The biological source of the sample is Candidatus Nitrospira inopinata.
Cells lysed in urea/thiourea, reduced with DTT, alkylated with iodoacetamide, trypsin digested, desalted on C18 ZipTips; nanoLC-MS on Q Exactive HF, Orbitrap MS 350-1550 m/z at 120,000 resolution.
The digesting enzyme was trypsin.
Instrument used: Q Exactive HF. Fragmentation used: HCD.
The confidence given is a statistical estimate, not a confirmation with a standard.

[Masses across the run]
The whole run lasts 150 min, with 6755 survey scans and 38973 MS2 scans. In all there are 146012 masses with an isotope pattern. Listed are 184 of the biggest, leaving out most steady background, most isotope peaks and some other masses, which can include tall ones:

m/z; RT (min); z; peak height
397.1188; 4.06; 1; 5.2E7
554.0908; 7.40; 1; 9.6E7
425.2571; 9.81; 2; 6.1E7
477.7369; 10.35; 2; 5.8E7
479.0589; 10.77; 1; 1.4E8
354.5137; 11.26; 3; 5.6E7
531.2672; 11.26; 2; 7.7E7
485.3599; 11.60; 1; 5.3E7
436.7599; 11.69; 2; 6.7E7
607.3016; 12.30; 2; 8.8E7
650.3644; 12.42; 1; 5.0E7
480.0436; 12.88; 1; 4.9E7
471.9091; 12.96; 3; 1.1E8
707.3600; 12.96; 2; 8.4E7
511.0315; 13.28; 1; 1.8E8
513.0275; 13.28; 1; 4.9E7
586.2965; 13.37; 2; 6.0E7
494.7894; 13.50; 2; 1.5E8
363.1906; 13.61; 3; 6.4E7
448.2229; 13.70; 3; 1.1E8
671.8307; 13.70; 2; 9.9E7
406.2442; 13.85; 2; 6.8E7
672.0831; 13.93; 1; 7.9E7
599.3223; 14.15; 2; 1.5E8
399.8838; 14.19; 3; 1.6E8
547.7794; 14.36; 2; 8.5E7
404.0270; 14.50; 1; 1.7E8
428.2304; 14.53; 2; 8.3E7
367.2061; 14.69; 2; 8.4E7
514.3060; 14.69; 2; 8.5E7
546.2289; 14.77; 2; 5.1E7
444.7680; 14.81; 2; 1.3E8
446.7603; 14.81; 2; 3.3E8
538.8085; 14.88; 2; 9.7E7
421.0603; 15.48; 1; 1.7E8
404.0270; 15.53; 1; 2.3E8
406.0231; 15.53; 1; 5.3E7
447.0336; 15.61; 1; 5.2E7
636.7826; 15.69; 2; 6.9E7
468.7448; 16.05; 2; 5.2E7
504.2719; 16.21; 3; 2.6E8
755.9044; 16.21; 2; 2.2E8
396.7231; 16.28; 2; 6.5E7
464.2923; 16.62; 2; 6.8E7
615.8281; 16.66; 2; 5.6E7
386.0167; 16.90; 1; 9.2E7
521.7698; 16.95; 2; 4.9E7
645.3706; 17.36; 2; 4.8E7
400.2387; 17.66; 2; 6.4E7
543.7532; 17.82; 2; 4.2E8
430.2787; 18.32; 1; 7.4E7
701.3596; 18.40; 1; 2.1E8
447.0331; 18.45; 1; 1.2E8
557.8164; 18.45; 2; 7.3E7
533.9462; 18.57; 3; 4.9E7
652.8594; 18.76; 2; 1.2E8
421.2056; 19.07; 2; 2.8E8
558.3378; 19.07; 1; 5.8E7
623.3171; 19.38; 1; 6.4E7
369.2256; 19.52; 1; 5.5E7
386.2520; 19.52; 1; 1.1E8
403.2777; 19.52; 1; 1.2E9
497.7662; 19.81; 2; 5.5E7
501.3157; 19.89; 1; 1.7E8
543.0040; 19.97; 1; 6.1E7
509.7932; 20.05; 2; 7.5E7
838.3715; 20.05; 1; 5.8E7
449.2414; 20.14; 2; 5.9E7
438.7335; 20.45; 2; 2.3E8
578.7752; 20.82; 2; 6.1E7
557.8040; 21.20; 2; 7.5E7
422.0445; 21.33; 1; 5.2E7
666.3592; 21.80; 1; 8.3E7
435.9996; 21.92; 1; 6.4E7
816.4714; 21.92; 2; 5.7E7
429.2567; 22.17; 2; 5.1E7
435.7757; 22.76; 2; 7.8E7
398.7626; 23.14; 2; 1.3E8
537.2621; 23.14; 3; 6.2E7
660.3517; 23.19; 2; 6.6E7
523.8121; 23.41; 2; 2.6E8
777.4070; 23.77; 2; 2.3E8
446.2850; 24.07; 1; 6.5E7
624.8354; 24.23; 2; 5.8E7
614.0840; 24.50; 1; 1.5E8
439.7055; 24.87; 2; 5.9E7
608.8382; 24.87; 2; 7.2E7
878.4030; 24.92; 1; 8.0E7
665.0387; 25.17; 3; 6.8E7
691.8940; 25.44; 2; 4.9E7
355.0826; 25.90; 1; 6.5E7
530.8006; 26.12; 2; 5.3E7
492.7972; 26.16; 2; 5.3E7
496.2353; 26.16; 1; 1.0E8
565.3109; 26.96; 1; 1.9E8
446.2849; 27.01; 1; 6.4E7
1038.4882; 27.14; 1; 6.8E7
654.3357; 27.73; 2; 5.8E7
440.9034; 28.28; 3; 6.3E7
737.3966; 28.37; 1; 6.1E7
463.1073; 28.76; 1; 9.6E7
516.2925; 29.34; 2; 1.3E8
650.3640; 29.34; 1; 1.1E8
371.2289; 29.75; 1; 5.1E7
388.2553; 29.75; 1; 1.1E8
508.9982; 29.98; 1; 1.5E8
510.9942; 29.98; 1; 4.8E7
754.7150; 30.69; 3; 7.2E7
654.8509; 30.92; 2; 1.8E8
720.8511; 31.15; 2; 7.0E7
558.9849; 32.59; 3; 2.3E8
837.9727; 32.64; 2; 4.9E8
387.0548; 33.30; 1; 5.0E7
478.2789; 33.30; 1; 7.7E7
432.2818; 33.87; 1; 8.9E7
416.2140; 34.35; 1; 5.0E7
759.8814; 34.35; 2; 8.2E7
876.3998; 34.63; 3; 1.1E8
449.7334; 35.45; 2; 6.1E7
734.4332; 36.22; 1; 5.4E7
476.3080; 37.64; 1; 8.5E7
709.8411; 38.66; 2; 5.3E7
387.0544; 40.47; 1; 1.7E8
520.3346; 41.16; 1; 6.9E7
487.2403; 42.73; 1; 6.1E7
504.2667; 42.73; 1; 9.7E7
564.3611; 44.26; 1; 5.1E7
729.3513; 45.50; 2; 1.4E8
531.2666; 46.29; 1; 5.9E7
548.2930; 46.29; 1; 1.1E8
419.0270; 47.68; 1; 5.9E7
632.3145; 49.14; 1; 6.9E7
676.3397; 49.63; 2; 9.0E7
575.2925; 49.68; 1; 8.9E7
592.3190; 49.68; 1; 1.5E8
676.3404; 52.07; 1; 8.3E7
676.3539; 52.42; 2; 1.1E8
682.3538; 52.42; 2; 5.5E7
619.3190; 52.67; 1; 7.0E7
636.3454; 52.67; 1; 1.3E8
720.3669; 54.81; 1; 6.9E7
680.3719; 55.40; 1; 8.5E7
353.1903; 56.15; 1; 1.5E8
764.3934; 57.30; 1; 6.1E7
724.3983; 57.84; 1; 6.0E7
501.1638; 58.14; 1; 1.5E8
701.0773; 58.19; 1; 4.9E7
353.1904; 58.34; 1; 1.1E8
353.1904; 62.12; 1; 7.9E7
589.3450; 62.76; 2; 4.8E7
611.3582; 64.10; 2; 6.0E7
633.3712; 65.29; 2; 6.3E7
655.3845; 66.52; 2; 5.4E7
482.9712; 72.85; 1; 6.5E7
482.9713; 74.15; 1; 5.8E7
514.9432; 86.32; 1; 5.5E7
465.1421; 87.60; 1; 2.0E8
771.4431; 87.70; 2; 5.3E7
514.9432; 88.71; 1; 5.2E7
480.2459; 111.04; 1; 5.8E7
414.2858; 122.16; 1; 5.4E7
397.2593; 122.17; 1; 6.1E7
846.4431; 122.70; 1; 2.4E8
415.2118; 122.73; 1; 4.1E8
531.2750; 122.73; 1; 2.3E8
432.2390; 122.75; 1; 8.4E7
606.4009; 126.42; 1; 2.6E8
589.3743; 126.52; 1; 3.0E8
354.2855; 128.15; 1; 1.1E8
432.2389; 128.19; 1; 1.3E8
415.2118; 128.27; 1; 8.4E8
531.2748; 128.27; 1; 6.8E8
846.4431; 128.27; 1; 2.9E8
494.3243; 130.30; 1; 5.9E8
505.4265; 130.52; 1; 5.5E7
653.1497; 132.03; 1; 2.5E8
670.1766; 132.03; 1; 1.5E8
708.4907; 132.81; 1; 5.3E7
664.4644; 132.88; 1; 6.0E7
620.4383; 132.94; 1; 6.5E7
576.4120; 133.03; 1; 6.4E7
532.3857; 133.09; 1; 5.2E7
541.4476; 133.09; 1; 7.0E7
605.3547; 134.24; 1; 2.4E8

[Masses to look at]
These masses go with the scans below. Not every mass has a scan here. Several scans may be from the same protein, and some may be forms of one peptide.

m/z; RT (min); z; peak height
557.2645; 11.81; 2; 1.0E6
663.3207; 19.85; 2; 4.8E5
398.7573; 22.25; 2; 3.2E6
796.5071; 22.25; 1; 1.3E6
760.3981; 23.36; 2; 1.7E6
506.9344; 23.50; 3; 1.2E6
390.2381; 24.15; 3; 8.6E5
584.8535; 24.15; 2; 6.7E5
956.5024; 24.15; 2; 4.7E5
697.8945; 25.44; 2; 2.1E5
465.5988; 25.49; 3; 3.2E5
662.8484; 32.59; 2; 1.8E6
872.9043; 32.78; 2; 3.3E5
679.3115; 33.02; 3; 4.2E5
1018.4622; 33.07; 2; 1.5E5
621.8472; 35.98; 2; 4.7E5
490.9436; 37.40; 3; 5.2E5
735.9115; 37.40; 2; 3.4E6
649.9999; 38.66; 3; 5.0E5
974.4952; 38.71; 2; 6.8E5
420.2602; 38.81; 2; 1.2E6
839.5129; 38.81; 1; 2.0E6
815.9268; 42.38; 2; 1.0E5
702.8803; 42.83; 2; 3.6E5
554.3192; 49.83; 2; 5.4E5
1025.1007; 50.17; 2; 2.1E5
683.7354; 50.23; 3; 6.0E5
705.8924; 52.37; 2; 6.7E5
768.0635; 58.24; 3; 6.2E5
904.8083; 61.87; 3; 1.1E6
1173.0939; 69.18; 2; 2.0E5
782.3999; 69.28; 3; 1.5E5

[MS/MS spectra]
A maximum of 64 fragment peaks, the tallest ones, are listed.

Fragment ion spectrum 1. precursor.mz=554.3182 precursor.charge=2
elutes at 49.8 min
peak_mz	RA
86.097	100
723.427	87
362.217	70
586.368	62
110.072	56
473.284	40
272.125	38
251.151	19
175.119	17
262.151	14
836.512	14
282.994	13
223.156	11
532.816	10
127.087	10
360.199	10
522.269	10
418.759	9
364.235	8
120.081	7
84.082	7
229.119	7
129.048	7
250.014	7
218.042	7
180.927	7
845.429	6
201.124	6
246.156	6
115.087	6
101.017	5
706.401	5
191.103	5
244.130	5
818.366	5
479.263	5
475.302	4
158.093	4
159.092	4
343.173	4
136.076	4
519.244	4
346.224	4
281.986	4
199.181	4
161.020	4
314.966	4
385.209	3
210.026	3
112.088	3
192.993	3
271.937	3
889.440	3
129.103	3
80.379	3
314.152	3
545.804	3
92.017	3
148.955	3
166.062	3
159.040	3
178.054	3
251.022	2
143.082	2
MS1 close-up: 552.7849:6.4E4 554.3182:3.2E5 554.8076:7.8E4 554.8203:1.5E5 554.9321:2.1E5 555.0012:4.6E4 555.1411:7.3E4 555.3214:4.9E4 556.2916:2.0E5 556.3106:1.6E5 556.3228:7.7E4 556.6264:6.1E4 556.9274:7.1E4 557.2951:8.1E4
Best match: [+43.0058]-DLIHLINAR
Conf.: 0.85
What each peak is: 86.10 immonium L/I | 110.07 immonium H | 112.09 immonium R-NH3 | 158.09 y1-NH3 | 159.04 b1 | 175.12 y1 | 223.16 internal IH-CO | 244.13 a2 | 246.16 y2 | 251.15 internal IH | 272.13 b2 | 343.17 y3-NH3 | 360.20 y3 | 362.22 y6^2 | 364.24 internal LIH | 385.21 b3 | 418.76 y7^2 | 473.28 y4 | 475.30 y8^2 | 522.27 b4 | 545.80 precursor-NH3^2 | 586.37 y5 | 706.40 y6-NH3 | 723.43 y6 | 836.51 y7

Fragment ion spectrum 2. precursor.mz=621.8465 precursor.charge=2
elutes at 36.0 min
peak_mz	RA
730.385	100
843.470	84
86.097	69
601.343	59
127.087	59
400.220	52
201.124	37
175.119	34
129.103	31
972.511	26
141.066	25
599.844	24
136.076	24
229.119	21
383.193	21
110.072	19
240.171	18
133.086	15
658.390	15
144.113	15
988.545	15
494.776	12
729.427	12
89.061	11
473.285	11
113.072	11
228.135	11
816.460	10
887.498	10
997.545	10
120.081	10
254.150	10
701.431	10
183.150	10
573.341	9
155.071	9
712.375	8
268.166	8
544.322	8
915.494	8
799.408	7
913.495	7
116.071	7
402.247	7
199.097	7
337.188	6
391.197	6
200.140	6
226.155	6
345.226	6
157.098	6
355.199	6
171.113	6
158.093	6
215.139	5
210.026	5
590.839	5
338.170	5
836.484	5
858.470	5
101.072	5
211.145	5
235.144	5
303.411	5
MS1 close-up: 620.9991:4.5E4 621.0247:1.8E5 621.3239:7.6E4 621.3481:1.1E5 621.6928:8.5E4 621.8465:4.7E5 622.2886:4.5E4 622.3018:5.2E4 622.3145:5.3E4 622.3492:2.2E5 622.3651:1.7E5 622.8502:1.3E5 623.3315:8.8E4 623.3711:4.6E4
Best match: DLK[+43.0058]IEGAANLR
Conf.: 0.90
What each peak is: 86.10 immonium L/I | 158.09 y1-NH3 | 175.12 y1 | 200.14 internal NL-CO | 201.12 a2 | 228.14 internal NL | 229.12 b2 | 383.19 b3-NH3 | 400.22 b3 | 402.25 y3 | 473.29 y4 | 544.32 y5 | 601.34 y6 | 712.38 y7-H2O | 730.39 y7 | 843.47 y8 | 997.55 y9-NH3

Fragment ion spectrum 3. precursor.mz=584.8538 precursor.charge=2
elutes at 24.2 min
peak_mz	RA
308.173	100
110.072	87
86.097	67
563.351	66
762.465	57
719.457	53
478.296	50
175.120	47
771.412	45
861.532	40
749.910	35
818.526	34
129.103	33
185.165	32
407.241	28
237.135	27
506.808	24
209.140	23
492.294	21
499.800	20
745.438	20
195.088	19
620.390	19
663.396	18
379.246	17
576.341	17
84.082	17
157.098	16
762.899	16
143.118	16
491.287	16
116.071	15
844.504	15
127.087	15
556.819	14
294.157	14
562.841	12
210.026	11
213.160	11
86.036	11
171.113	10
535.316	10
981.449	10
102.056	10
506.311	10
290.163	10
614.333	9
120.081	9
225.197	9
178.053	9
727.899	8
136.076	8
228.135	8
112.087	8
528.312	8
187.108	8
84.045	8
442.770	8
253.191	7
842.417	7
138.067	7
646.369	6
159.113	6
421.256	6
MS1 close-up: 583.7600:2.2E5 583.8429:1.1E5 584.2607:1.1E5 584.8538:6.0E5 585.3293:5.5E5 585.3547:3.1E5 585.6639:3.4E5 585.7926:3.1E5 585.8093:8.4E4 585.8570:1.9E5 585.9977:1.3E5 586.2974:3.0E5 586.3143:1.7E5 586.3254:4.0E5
Best match: LGHVVK[+43.0058]AFVR
Conf.: 0.90
What each peak is: 86.10 immonium L/I | 110.07 immonium H | 112.09 immonium R-NH3 | 120.08 immonium F | 143.12 a2 | 171.11 b2 | 175.12 y1 | 195.09 internal GH | 209.14 internal HV-CO | 237.14 internal HV | 290.16 b3-H2O | 294.16 internal GHV | 308.17 b3 | 379.25 a4 | 407.24 b4 | 421.26 y3 | 491.29 y8-NH3^2 | 492.29 y4 | 499.80 y8^2 | 506.31 b5 | 528.31 y9^2 | 576.34 precursor-NH3^2 | 646.37 y5-NH3 | 663.40 y5 | 745.44 y6-NH3 | 762.47 y6 | 844.50 y7-NH3 | 861.53 y7

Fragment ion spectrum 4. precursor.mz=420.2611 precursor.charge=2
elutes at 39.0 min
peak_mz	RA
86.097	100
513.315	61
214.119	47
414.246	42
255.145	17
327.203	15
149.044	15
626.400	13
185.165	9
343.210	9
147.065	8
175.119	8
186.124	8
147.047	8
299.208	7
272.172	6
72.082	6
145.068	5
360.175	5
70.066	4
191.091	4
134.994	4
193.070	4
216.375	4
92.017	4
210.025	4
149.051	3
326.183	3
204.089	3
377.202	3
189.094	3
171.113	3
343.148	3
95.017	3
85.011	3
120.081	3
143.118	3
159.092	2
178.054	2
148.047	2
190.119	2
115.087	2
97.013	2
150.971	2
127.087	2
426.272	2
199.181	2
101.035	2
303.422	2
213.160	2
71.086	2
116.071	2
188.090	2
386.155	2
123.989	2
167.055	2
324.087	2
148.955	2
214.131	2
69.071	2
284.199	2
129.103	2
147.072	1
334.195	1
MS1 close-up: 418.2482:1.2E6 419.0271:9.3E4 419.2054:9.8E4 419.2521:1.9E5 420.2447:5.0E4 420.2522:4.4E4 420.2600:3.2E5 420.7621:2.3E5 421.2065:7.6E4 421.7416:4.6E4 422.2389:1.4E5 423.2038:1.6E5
Best match: [+43.0058]-GLIVAAPR
Conf.: 0.85
What each peak is: 70.07 immonium P | 72.08 immonium V | 86.10 immonium L/I | 101.04 b1 | 143.12 internal VA-CO | 171.11 internal VA | 175.12 y1 | 185.17 internal IV-CO | 186.12 a2 | 213.16 internal IV | 214.12 b2 | 255.15 y2-NH3 | 272.17 y2 | 284.20 internal IVA | 299.21 a3 | 326.18 y3-NH3 | 327.20 b3 | 343.21 y3 | 414.25 y4 | 426.27 b4 | 513.32 y5 | 626.40 y6

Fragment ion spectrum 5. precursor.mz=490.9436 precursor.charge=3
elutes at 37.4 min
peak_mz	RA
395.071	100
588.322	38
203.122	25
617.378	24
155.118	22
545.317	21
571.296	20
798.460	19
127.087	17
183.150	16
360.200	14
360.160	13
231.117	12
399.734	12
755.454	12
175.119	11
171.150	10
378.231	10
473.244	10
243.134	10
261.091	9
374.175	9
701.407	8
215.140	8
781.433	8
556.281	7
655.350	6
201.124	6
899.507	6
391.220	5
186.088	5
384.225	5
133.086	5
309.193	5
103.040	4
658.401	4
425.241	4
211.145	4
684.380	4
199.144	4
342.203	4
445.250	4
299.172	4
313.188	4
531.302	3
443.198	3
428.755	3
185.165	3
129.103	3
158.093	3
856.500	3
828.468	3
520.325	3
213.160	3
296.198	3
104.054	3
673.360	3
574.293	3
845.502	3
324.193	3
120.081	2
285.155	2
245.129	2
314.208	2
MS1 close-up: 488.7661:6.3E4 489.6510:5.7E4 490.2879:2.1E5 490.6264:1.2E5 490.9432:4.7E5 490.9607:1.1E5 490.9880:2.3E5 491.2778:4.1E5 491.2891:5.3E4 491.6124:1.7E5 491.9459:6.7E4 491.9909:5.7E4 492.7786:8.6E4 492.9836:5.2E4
Best match: VMELVTPIGK[+43.0058]GQR
Conf.: 0.90
What each peak is: 104.05 immonium M | 158.09 y1-NH3 | 175.12 y1 | 203.12 a2 | 231.12 b2 | 296.20 internal LVT-H2O | 314.21 internal LVT | 324.19 internal ELV-H2O | 342.20 internal ELV | 360.16 b3 | 360.20 y3 | 374.18 internal MEL | 391.22 y7-NH3^2 | 399.73 y7^2 | 445.25 a4 | 473.24 b4 | 531.30 y4 | 571.30 y5-NH3 | 588.32 y5 | 655.35 b6-H2O | 673.36 b6 | 684.38 y6-NH3 | 701.41 y6 | 781.43 y7-NH3 | 798.46 y7 | 899.51 y8

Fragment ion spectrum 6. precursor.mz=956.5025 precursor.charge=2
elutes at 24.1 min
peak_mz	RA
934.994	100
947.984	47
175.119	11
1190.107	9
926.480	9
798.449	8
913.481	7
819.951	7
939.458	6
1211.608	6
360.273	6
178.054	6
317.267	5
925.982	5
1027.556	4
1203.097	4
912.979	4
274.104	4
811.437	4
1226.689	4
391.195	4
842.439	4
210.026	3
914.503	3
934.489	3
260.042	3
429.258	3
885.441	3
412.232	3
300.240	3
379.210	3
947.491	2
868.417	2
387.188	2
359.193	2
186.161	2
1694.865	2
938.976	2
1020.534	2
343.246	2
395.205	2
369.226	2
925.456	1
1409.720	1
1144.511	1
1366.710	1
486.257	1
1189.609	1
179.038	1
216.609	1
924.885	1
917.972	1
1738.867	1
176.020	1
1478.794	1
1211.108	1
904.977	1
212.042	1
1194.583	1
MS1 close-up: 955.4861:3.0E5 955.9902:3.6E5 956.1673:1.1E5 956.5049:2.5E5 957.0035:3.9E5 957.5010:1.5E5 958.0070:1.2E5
Best match: TGDIVSGQIRPPK[+43.0058]ESER
Conf.: 0.35
What each peak is: 175.12 y1 | 274.10 b3 | 359.19 a4 | 387.19 b4 | 391.20 y3 | 486.26 b5 | 811.44 y14-NH3^2 | 819.95 y14^2 | 868.42 y7-NH3 | 885.44 y7 | 947.49 precursor-H2O^2 | 947.98 precursor-NH3^2 | 1027.56 b10 | 1409.72 y12-NH3

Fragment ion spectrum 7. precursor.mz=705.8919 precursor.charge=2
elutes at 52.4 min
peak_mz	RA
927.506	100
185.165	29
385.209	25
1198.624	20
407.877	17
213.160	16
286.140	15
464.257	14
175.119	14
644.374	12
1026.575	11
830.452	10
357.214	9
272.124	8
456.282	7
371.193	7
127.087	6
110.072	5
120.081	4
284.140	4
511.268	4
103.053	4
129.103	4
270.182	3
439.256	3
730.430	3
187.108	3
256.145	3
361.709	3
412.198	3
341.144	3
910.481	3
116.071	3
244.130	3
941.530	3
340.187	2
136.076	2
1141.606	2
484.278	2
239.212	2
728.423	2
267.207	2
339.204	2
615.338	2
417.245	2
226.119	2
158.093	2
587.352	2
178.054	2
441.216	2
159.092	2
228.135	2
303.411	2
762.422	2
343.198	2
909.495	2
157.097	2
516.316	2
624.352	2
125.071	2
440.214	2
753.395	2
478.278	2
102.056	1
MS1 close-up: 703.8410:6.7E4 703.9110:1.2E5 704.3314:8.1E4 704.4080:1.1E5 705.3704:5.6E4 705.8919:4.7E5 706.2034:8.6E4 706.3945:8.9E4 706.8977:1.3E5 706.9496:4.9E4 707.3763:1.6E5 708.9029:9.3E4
Best match: VLGDVPWGAVIER
Conf.: 0.99
What each peak is: 102.06 immonium E | 158.09 y1-NH3 | 159.09 immonium W | 175.12 y1 | 185.17 a2 | 213.16 b2 | 228.14 internal GAV | 256.15 internal PW-CO | 270.18 b3 | 272.12 internal GDV | 284.14 internal PW | 286.14 internal LGD | 357.21 a4 | 385.21 b4 | 412.20 internal PWGA | 417.25 y3 | 456.28 a5 | 464.26 y8^2 | 484.28 b5 | 511.27 internal PWGAV | 516.32 y4 | 587.35 y5 | 624.35 internal PWGAVI | 644.37 y6 | 830.45 y7 | 909.50 y8-H2O | 910.48 y8-NH3 | 927.51 y8 | 1026.58 y9 | 1141.61 y10 | 1198.62 y11

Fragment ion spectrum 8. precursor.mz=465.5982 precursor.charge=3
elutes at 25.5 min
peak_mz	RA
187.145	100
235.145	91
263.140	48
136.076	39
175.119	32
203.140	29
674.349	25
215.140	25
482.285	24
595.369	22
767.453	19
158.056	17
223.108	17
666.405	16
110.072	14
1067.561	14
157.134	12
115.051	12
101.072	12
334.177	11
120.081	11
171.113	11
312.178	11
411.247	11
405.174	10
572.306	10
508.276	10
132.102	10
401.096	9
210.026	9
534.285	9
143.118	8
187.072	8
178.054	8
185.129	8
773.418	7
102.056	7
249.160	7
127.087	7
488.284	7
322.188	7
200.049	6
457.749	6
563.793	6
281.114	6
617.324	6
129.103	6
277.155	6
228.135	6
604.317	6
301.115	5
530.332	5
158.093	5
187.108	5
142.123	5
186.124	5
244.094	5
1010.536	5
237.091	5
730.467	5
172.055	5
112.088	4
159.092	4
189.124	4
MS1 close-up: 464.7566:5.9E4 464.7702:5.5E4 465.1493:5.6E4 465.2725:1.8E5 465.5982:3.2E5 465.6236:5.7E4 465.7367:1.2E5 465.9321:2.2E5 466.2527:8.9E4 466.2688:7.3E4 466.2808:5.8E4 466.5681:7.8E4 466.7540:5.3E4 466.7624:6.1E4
Best match: TIIGGGETALAVHR
Conf.: 0.99
What each peak is: 102.06 immonium E | 110.07 immonium H | 112.09 immonium R-NH3 | 158.09 y1-NH3 | 175.12 y1 | 187.15 a2 | 215.14 b2 | 228.14 internal IGG | 244.09 internal GGE | 301.12 internal GGGE | 312.18 y2 | 411.25 y3 | 482.29 y4 | 534.29 y11^2 | 595.37 y5 | 666.41 y6 | 767.45 y7 | 1010.54 y10 | 1067.56 y11

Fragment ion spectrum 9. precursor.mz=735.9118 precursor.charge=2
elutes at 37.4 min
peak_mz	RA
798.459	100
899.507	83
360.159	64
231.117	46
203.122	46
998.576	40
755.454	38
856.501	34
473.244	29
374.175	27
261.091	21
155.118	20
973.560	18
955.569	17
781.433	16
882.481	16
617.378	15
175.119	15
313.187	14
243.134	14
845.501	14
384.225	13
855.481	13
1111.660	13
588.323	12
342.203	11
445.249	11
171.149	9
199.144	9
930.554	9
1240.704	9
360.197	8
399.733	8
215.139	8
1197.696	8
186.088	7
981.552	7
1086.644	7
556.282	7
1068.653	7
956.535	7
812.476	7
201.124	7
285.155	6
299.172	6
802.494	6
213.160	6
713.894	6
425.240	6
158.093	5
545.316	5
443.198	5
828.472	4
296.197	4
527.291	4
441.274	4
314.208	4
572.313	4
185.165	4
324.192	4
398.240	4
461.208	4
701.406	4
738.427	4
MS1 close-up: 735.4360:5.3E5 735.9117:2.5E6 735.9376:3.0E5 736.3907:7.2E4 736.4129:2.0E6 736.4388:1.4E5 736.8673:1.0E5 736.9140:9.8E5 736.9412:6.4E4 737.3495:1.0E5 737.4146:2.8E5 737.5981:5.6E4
Same neutral mass as scan 5, at another charge and at about the same time. Shared peaks include that scan's b4, y1, y3, y5, y6, y7, y7^2 and y8.
Best match: VMELVTPIGK[+43.0058]GQR
Conf.: 0.90
What each peak is: 158.09 y1-NH3 | 175.12 y1 | 185.17 internal LV-CO | 186.09 internal GQ | 201.12 internal VT | 203.12 a2 | 213.16 internal LV | 215.14 internal EL-CO | 231.12 b2 | 243.13 internal EL | 261.09 internal ME | 296.20 internal LVT-H2O | 314.21 internal LVT | 324.19 internal ELV-H2O | 342.20 internal ELV | 360.16 b3 | 360.20 y3 | 374.18 internal MEL | 399.73 y7^2 | 445.25 a4 | 473.24 b4 | 572.31 b5 | 588.32 y5 | 701.41 y6 | 781.43 y7-NH3 | 798.46 y7 | 882.48 y8-NH3 | 899.51 y8 | 981.55 y9-NH3 | 998.58 y9 | 1111.66 y10 | 1240.70 y11

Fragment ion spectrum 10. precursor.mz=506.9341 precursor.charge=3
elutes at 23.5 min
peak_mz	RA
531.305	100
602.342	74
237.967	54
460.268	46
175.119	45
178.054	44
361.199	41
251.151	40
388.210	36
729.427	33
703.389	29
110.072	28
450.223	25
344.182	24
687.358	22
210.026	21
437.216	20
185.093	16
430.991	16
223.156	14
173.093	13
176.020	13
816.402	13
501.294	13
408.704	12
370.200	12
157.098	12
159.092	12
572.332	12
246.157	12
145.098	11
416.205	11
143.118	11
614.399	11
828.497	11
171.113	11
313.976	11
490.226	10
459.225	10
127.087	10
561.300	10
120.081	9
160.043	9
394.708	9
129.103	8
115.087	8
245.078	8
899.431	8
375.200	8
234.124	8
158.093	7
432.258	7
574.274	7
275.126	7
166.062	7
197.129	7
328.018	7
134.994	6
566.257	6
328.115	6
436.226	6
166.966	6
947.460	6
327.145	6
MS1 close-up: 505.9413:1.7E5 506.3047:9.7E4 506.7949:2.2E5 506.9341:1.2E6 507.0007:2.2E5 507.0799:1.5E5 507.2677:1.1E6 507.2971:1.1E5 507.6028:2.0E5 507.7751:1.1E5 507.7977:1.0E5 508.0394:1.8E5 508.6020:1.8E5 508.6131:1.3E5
Best match: LHHLADETAAVWR
Conf.: 0.99
What each peak is: 110.07 immonium H | 143.12 internal AV-CO | 145.10 internal TA-CO | 158.09 y1-NH3 | 159.09 immonium W | 171.11 internal AV | 173.09 internal TA | 175.12 y1 | 223.16 a2 | 245.08 internal DE | 251.15 b2 | 275.13 internal HH | 344.18 b6^2 | 361.20 y2 | 370.20 b3-H2O | 388.21 b3 | 408.70 b7^2 | 437.22 internal HLAD | 450.22 b8-H2O^2 | 459.23 b8^2 | 460.27 y3 | 501.29 b4 | 531.31 y4 | 572.33 b5 | 602.34 y5 | 687.36 b6 | 703.39 y6 | 816.40 b7 | 899.43 b8-H2O | 947.46 y8

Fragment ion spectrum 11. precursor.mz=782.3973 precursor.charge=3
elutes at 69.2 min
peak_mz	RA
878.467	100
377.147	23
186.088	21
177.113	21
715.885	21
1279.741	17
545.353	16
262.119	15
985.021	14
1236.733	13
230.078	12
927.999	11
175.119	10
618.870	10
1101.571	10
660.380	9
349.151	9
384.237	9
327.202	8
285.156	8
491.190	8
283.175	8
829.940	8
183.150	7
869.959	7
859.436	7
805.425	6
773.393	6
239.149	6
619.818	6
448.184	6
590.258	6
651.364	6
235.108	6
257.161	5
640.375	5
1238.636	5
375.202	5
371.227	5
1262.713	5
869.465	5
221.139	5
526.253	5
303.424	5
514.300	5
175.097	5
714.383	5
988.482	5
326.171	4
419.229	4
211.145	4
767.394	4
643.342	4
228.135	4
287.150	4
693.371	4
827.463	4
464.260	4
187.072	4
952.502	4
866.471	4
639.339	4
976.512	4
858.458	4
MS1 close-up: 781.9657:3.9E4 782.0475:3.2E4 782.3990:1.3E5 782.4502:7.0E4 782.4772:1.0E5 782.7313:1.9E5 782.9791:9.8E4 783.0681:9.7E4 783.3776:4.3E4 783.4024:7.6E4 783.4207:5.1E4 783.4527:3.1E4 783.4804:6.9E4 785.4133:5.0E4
Best match: [+43.0058]-ADFNVPLDEALQITDDTRIR
Conf.: 0.85
What each peak is: 175.12 y1 | 183.15 internal PL-CO | 211.15 internal PL | 230.08 b2 | 262.12 internal FN | 326.17 internal PLD | 349.15 a3 | 377.15 b3 | 491.19 b4 | 526.25 internal PLDEA | 545.35 y4 | 590.26 b5 | 639.34 internal PLDEAL | 651.36 y11^2 | 660.38 y5 | 715.89 y12^2 | 773.39 y13^2 | 829.94 y14^2 | 859.44 y7-NH3 | 869.47 y15-H2O^2 | 869.96 y15-NH3^2 | 878.47 y15^2 | 928.00 y16^2 | 976.51 y17-NH3^2 | 985.02 y17^2

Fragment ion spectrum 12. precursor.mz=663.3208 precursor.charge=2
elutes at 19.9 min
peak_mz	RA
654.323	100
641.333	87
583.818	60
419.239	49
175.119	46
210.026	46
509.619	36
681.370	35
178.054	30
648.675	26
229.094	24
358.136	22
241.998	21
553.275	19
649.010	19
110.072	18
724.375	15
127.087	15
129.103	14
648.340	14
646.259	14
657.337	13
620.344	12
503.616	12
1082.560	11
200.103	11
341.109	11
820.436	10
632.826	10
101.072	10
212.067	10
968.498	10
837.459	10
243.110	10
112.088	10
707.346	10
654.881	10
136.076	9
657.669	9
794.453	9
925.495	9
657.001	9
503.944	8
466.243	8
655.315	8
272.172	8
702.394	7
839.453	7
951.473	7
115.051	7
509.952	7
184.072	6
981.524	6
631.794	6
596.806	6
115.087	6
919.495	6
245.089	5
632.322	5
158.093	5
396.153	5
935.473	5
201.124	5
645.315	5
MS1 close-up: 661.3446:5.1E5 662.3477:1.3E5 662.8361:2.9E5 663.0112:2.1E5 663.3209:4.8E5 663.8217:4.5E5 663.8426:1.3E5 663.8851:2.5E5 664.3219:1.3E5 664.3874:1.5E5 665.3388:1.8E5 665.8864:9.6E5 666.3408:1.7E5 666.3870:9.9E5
Best match: NNEMIK[+43.0058]SGAYR
Conf.: 0.85
What each peak is: 112.09 immonium R-NH3 | 136.08 immonium Y | 158.09 y1-NH3 | 175.12 y1 | 212.07 b2-NH3 | 229.09 b2 | 341.11 b3-NH3 | 358.14 b3 | 466.24 y4 | 553.28 y5 | 707.35 y6-NH3 | 724.38 y6 | 820.44 y7-NH3 | 837.46 y7 | 951.47 y8-NH3 | 968.50 y8

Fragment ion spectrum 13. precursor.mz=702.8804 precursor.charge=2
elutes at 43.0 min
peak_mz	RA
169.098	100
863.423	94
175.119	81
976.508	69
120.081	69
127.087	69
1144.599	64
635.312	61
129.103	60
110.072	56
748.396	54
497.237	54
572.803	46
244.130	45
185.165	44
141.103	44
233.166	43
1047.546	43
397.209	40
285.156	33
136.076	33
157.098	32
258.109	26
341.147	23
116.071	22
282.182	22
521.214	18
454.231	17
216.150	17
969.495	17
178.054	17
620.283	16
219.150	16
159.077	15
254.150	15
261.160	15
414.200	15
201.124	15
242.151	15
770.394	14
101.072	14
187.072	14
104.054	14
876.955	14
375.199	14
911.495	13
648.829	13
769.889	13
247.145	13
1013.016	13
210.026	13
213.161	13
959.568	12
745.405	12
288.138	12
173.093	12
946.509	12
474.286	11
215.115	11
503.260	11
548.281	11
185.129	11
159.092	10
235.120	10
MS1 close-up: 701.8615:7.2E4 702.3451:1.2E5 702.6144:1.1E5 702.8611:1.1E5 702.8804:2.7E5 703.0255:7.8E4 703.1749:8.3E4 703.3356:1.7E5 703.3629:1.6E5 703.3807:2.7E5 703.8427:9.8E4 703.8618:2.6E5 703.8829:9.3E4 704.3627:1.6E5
Best match: LFPAIDISQSGTR
Conf.: 0.99
What each peak is: 101.07 immonium Q | 120.08 immonium F | 175.12 y1 | 233.17 a2 | 261.16 b2 | 282.18 internal PAI | 397.21 internal PAID | 548.28 y5 | 572.80 y11^2 | 635.31 y6 | 748.40 y7 | 863.42 y8 | 976.51 y9 | 1047.55 y10 | 1144.60 y11

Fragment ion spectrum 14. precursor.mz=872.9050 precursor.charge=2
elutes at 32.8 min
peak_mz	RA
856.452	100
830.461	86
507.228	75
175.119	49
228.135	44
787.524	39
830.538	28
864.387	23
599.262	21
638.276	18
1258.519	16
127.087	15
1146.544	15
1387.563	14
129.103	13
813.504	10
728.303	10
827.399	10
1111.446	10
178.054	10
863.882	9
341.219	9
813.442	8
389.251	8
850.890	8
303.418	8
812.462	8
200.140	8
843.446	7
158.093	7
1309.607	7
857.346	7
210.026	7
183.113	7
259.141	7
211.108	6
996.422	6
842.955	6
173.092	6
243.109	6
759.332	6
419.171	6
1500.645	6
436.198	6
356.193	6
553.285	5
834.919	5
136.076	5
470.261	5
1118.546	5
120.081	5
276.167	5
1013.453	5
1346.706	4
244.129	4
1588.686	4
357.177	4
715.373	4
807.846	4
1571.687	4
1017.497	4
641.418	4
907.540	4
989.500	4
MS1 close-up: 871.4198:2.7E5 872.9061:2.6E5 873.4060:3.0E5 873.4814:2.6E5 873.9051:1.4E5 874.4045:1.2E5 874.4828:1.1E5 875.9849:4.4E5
Best match: LNLEFDREEYC[+57.0215]TR
Conf.: 0.99
What each peak is: 120.08 immonium F | 136.08 immonium Y | 158.09 y1-NH3 | 175.12 y1 | 200.14 a2 | 211.11 b2-NH3 | 228.14 b2 | 259.14 y2-NH3 | 276.17 y2 | 341.22 b3 | 357.18 internal NLE | 419.17 y3-NH3 | 436.20 y3 | 470.26 b4 | 507.23 y7^2 | 599.26 y4 | 638.28 y9^2 | 728.30 y5 | 759.33 y11^2 | 807.85 y12-NH3^2 | 857.35 y6 | 864.39 precursor-NH3^2 | 989.50 a8 | 996.42 y7-NH3 | 1013.45 y7 | 1017.50 b8 | 1111.45 y8-NH3 | 1118.55 a9 | 1146.54 b9 | 1258.52 y9-NH3 | 1309.61 b10 | 1387.56 y10-NH3 | 1500.65 y11-NH3

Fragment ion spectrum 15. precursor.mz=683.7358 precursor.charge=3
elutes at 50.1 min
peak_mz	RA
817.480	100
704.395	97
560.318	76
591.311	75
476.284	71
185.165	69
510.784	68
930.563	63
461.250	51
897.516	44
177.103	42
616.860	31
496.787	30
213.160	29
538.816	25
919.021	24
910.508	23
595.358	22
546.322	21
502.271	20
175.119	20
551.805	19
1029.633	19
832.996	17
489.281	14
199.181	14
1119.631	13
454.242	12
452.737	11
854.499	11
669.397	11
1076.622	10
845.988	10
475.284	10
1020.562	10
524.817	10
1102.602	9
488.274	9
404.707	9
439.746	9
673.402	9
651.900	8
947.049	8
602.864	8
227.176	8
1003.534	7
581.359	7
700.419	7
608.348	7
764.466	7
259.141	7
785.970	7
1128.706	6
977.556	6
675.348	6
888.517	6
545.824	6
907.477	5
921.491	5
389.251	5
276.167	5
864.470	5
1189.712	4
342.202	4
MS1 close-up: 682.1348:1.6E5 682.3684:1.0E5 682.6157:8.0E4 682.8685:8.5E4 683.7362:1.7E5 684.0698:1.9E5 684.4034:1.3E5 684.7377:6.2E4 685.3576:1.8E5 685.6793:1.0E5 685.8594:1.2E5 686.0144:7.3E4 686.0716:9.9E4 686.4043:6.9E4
Best match: LVEHK[+43.0058]RDVVILLDSITR
Conf.: 0.85
What each peak is: 175.12 y1 | 185.17 a2 | 199.18 internal IL-CO | 213.16 b2 | 227.18 internal IL | 259.14 y2-NH3 | 276.17 y2 | 342.20 b3 | 389.25 y3 | 452.74 b7-NH3^2 | 461.25 b7^2 | 476.28 y4 | 502.27 b8-NH3^2 | 510.78 b8^2 | 551.81 b9-NH3^2 | 560.32 b9^2 | 591.31 y5 | 608.35 b10-NH3^2 | 616.86 b10^2 | 673.40 b11^2 | 700.42 y12^2 | 704.40 y6 | 785.97 y13^2 | 817.48 y7 | 845.99 y14-NH3^2 | 854.50 y14^2 | 910.51 y15-NH3^2 | 919.02 y15^2 | 921.49 b7 | 930.56 y8 | 1003.53 b8-NH3 | 1020.56 b8 | 1029.63 y9 | 1102.60 b9-NH3 | 1119.63 b9 | 1128.71 y10

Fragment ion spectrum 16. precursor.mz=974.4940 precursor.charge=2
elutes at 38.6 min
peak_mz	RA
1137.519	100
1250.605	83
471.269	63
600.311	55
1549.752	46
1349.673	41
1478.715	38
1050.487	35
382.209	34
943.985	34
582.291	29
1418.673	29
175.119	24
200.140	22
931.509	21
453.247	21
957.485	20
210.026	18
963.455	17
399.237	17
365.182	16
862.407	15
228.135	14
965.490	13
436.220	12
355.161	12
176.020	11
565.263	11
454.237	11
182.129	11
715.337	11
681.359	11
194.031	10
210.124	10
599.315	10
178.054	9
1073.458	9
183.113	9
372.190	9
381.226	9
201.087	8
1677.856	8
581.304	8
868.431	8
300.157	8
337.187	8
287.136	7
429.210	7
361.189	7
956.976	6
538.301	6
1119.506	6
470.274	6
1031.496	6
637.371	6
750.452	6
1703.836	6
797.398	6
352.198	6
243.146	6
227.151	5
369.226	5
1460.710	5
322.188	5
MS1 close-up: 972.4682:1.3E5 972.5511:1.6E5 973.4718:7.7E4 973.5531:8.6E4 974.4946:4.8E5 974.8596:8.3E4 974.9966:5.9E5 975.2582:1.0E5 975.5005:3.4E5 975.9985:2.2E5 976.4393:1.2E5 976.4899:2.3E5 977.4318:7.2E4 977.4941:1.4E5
Best match: QVK[+43.0058]AEVISSTFDEPAQR
Conf.: 0.90
What each peak is: 175.12 y1 | 200.14 a2 | 201.09 internal AE | 210.12 b2-H2O | 228.14 b2 | 243.15 internal K[+43.0058]A | 300.16 internal AEV | 372.19 internal K[+43.0058]AE | 381.23 b3-H2O | 382.21 b3-NH3 | 399.24 b3 | 453.25 b4-NH3 | 470.27 b4 | 471.27 y4 | 581.30 b5-H2O | 582.29 b5-NH3 | 599.32 b5 | 600.31 y5 | 681.36 b6-NH3 | 715.34 y6 | 862.41 y7 | 963.46 y8 | 965.49 precursor-H2O^2 | 1050.49 y9 | 1119.51 y10-H2O | 1137.52 y10 | 1250.61 y11 | 1349.67 y12 | 1478.72 y13 | 1549.75 y14 | 1703.84 y15-NH3

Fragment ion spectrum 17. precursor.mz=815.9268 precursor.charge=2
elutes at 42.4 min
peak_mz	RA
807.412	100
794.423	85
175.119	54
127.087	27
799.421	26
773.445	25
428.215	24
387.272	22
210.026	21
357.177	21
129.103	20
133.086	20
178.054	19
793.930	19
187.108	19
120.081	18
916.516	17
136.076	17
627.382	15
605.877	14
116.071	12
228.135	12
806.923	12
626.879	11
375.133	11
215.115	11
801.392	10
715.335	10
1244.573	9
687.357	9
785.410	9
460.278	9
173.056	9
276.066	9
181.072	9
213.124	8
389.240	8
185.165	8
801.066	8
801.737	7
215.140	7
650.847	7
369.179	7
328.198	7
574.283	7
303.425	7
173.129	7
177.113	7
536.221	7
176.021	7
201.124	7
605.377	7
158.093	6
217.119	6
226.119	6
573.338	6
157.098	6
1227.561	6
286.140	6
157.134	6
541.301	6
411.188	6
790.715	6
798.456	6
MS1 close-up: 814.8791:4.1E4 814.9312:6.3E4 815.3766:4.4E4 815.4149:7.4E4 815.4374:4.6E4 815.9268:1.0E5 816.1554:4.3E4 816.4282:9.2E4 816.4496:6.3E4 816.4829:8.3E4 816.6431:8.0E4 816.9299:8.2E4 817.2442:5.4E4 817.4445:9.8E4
Best match: [+43.0058]-LRESADLTEADVIR
Conf.: 0.35
What each peak is: 129.10 a1 | 157.10 b1 | 158.09 y1-NH3 | 175.12 y1 | 286.14 internal ADV | 387.27 y3 | 573.34 y5 | 715.34 b6 | 785.41 y7-H2O | 806.92 precursor-H2O^2 | 807.41 precursor-NH3^2 | 916.52 y8 | 1227.56 b11-NH3 | 1244.57 b11

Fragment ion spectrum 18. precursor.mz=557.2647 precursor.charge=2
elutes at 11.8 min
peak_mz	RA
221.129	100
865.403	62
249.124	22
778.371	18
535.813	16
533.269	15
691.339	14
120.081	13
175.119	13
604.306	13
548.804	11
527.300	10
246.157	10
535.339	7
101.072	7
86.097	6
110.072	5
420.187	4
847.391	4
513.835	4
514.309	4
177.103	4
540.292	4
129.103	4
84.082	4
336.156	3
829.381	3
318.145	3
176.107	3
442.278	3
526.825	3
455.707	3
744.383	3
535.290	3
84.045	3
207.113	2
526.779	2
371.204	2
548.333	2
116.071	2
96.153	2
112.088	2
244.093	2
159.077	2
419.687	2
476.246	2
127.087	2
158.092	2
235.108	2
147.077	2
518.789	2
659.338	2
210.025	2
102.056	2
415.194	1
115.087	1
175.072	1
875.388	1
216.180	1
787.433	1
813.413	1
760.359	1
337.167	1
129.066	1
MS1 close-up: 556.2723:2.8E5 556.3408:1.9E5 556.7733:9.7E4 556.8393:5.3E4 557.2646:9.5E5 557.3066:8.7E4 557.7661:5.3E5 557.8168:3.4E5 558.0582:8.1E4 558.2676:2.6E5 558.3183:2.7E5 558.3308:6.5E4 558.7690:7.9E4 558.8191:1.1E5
Best match: TFSSSAGTEAR
Conf.: 0.99
What each peak is: 84.05 immonium E-H2O | 101.07 internal AG-CO | 102.06 immonium E | 112.09 immonium R-NH3 | 120.08 immonium F | 129.07 internal AG | 147.08 internal SS-CO | 158.09 y1-NH3 | 159.08 internal SA | 175.07 internal SS | 175.12 y1 | 207.11 internal FS-CO | 221.13 a2 | 235.11 internal FS | 246.16 y2 | 249.12 b2 | 318.15 b3-H2O | 336.16 b3 | 337.17 y7-H2O^2 | 476.25 y4 | 533.27 y5 | 604.31 y6 | 691.34 y7 | 760.36 y8-H2O | 778.37 y8 | 847.39 y9-H2O | 865.40 y9

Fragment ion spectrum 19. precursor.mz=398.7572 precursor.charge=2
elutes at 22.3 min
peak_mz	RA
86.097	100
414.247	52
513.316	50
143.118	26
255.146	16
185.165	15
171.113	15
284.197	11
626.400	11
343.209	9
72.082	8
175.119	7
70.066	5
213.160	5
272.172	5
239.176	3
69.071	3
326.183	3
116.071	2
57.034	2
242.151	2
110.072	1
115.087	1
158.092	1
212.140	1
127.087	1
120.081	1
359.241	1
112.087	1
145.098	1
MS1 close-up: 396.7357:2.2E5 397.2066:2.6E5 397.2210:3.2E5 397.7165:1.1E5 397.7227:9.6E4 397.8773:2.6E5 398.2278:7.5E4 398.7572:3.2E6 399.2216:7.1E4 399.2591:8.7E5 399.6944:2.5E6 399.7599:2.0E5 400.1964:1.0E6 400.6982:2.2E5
Compared with scan 4, the neutral mass is about 43.01 Da lighter. Shared peaks include scan 4's y1, y2, y3, y4, y5 and y6. Shifted by that mass: that scan's b2 to 171.11, b3 to 284.20.
Best match: GLIVAAPR
Conf.: 0.99
What each peak is: 70.07 immonium P | 72.08 immonium V | 86.10 immonium L/I | 112.09 immonium R-NH3 | 143.12 a2 | 158.09 y1-NH3 | 171.11 b2 | 175.12 y1 | 185.17 internal IV-CO | 213.16 internal IV | 242.15 internal VAA | 255.15 y2-NH3 | 272.17 y2 | 284.20 b3 | 326.18 y3-NH3 | 343.21 y3 | 414.25 y4 | 513.32 y5 | 626.40 y6

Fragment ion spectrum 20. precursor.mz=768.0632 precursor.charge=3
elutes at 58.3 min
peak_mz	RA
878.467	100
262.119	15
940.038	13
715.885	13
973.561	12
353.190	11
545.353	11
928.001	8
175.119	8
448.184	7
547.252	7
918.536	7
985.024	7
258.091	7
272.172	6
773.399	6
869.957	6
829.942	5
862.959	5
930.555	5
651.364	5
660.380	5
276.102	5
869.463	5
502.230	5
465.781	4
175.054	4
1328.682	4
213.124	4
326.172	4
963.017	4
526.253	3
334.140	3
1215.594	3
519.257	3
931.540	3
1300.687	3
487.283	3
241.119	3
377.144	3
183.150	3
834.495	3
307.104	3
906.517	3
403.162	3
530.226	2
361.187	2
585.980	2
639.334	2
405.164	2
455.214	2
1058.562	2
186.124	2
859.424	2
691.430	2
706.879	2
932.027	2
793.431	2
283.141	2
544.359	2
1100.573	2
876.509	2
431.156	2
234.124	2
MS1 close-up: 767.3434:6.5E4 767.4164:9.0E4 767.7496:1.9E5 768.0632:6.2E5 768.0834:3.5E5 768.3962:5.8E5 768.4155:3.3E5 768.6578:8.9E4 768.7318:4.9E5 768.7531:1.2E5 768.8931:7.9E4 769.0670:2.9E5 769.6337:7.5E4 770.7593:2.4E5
Compared with scan 11, the neutral mass is about 43.00 Da lighter. The peaks in common include that scan's y5, y11^2, y12^2, y13^2, y14^2, y15^2, y16^2 and y17^2. Moved by the same mass: scan 11's b3 to 334.14, b4 to 448.18, b5 to 547.25.
Best match: ADFNVPLDEALQITDDTRIR
Conf.: 0.99
What each peak is: 175.12 y1 | 234.12 internal FN-CO | 262.12 internal FN | 326.17 internal PLD | 334.14 b3 | 361.19 internal FNV | 377.14 internal DFN | 431.16 b4-NH3 | 448.18 b4 | 455.21 internal PLDE | 519.26 a5 | 526.25 internal PLDEA | 530.23 b5-NH3 | 545.35 y4 | 547.25 b5 | 639.33 internal PLDEAL | 651.36 y11^2 | 660.38 y5 | 706.88 y12-H2O^2 | 715.89 y12^2 | 773.40 y13^2 | 829.94 y14^2 | 859.42 y7-NH3 | 869.46 y15-H2O^2 | 869.96 y15-NH3^2 | 878.47 y15^2 | 928.00 y16^2 | 985.02 y17^2 | 1058.56 y18^2 | 1100.57 y9-NH3

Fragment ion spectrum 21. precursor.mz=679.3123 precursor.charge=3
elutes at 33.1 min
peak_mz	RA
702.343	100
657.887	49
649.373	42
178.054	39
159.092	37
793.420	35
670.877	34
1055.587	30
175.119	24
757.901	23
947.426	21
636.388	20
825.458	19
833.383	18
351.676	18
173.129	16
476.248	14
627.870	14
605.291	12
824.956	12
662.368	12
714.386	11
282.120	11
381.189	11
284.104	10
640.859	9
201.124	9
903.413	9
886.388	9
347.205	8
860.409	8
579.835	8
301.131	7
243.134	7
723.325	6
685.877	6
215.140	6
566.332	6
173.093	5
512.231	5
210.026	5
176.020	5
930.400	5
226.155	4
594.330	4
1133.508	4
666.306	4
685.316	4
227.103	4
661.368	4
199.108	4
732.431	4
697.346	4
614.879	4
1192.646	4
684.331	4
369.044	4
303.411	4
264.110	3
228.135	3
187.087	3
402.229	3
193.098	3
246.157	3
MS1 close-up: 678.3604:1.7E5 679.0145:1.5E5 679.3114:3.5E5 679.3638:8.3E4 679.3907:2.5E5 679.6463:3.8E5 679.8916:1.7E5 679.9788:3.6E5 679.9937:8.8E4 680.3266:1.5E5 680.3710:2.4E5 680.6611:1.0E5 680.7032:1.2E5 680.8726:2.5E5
Best match: GSHVMK[+43.0058]GYWNMPEETAR
Conf.: 0.90
What each peak is: 159.09 immonium W | 175.12 y1 | 246.16 y2 | 264.11 b3-H2O | 282.12 b3 | 347.21 y3 | 351.68 y6^2 | 381.19 b4 | 476.25 y4 | 512.23 b5 | 605.29 y5 | 666.31 b6-NH3 | 684.33 y6-H2O | 685.32 y6-NH3 | 702.34 y6 | 723.33 b7-NH3 | 833.38 y7 | 886.39 b8-NH3 | 903.41 b8 | 930.40 y8-NH3 | 947.43 y8 | 1133.51 y9

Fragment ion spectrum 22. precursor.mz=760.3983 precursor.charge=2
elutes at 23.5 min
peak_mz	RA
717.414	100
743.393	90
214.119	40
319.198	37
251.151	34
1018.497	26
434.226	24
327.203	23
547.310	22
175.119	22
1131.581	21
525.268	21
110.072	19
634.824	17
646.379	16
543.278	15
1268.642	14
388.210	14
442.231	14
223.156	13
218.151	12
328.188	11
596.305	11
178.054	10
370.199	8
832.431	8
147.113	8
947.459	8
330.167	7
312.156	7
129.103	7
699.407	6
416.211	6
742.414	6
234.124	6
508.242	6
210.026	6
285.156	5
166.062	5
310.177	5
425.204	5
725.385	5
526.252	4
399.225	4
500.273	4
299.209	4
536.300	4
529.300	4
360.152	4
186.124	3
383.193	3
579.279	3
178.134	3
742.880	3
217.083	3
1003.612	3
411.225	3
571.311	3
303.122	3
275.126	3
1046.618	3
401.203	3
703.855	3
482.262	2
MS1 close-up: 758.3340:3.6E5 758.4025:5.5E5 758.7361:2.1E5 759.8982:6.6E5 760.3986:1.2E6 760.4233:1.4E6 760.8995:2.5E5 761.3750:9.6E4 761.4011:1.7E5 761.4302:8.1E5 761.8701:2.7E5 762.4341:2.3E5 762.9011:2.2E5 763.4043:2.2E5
Best match: LHHLADETAAVWR picked at isotope +1
Conf.: 0.99
What each peak is: 110.07 immonium H | 175.12 y1 | 223.16 a2 | 251.15 b2 | 370.20 b3-H2O | 388.21 b3 | 634.82 y11^2 | 832.43 y7 | 947.46 y8 | 1018.50 y9 | 1131.58 y10 | 1268.64 y11

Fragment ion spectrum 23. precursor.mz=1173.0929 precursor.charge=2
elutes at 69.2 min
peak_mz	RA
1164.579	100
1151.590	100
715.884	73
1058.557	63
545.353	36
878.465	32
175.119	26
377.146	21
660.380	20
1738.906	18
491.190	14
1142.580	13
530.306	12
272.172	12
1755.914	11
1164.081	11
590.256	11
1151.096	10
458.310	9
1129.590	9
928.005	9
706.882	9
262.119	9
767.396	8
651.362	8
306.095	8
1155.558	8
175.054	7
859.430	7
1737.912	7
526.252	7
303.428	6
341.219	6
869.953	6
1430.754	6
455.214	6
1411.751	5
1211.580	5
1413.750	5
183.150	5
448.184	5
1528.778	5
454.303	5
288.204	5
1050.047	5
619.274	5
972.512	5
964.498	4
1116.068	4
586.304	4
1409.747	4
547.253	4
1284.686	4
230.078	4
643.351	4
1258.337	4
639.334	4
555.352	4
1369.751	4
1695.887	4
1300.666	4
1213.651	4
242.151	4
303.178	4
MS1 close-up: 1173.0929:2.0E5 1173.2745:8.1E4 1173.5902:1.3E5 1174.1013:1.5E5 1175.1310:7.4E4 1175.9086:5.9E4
The same neutral mass as scan 11, in a different charge state and at about the same time. Shared peaks include that scan's b5, y1, y4, y5, y11^2, y12^2, y15^2 and y16^2.
Best match: [+43.0058]-ADFNVPLDEALQITDDTRIR
Conf.: 0.90
What each peak is: 175.12 y1 | 230.08 b2 | 242.15 internal LQ | 262.12 internal FN | 288.20 y2 | 377.15 b3 | 455.21 internal PLDE | 491.19 b4 | 526.25 internal PLDEA | 545.35 y4 | 590.26 b5 | 639.33 internal PLDEAL | 643.35 y5-NH3 | 651.36 y11^2 | 660.38 y5 | 706.88 y12-H2O^2 | 715.88 y12^2 | 859.43 y7-NH3 | 869.95 y15-NH3^2 | 878.47 y15^2 | 928.01 y16^2 | 972.51 y8-NH3 | 1050.05 y18-NH3^2 | 1058.56 y18^2 | 1116.07 y19^2 | 1164.08 precursor-H2O^2 | 1164.58 precursor-NH3^2 | 1213.65 y10-NH3 | 1284.69 y11-NH3 | 1430.75 y12 | 1737.91 y15-H2O | 1738.91 y15-NH3 | 1755.91 y15

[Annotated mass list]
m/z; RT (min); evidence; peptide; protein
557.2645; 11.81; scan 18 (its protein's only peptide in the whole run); TFSSSAGTEAR; Tetratricopeptide repeat protein (A0A0S4KP97) (rests on one peptide)
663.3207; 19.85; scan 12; NNEMIK[+43.0058]SGAYR; AMP-dependent synthetase and ligase (Modular protein) (A0A0S4KVV5)
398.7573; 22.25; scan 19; GLIVAAPR; rho
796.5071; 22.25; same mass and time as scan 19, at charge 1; GLIVAAPR; rho
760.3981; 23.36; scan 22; LHHLADETAAVWR picked at isotope +1; Uncharacterized protein (A0A0S4KUH3)
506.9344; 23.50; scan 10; LHHLADETAAVWR; Uncharacterized protein (A0A0S4KUH3)
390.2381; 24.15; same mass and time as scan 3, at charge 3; LGHVVK[+43.0058]AFVR; AMP-dependent synthetase and ligase (Modular protein) (A0A0S4KVV5)
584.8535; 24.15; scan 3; LGHVVK[+43.0058]AFVR; AMP-dependent synthetase and ligase (Modular protein) (A0A0S4KVV5)
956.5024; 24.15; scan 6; TGDIVSGQIRPPK[+43.0058]ESER (only a guess); rho, if the peptide is right
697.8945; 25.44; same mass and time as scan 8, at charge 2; TIIGGGETALAVHR; pgk
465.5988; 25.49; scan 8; TIIGGGETALAVHR; pgk
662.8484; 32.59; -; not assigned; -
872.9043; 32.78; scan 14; LNLEFDREEYC[+57.0215]TR; rho
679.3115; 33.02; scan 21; GSHVMK[+43.0058]GYWNMPEETAR; AMP-dependent synthetase and ligase (Modular protein) (A0A0S4KVV5)
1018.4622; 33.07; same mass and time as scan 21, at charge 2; GSHVMK[+43.0058]GYWNMPEETAR; AMP-dependent synthetase and ligase (Modular protein) (A0A0S4KVV5)
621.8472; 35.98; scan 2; DLK[+43.0058]IEGAANLR; rho
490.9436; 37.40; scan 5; VMELVTPIGK[+43.0058]GQR; rho
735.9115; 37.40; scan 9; VMELVTPIGK[+43.0058]GQR; rho
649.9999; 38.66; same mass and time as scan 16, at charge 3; QVK[+43.0058]AEVISSTFDEPAQR; rho
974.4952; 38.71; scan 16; QVK[+43.0058]AEVISSTFDEPAQR; rho
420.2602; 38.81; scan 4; [+43.0058]-GLIVAAPR; rho
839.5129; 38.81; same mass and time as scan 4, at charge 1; [+43.0058]-GLIVAAPR; rho
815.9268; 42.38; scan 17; [+43.0058]-LRESADLTEADVIR (only a guess); AMP-dependent synthetase and ligase (Modular protein) (A0A0S4KVV5), if the peptide is right
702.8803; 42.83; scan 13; LFPAIDISQSGTR; rho
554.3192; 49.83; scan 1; [+43.0058]-DLIHLINAR; Uncharacterized protein (A0A0S4KUH3)
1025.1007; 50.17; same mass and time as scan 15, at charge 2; LVEHK[+43.0058]RDVVILLDSITR; rho
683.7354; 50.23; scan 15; LVEHK[+43.0058]RDVVILLDSITR; rho
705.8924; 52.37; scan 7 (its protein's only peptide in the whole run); VLGDVPWGAVIER; PilZ domain-containing protein (A0A0S4KNN5) (rests on one peptide)
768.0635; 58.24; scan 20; ADFNVPLDEALQITDDTRIR; pgk
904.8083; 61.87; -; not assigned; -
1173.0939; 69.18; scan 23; [+43.0058]-ADFNVPLDEALQITDDTRIR; pgk
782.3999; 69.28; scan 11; [+43.0058]-ADFNVPLDEALQITDDTRIR; pgk

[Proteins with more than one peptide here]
- Scans 1, 10 and 22: 2 peptides of Uncharacterized protein (NITINOP_1997, A0A0S4KUH3, Candidatus Nitrospira). These scans cover residues 13-21 and 238-250 of its 336 residues.
- Scans 2, 4, 5, 9, 13, 14, 15, 16 and 19: 7 peptides of Transcription termination factor Rho (rho, A0A0S4KMY4, Candidatus Nitrospira). These scans cover residues 28-38, 153-186, 227-243, 258-274 and 359-371 of its 423 residues. Scan 6 may belong here too.
- Scans 3, 12 and 21: 3 peptides of AMP-dependent synthetase and ligase (Modular protein) (NITINOP_2396, A0A0S4KVV5, Candidatus Nitrospira). These scans cover residues 366-382, 454-463 and 931-941 of its 1043 residues. Scan 17 may belong here too.
- Scans 8, 11, 20 and 23: 2 peptides of Phosphoglycerate kinase (pgk, A0A0S4L274, Candidatus Nitrospira). These scans cover residues 22-41 and 349-362 of its 399 residues.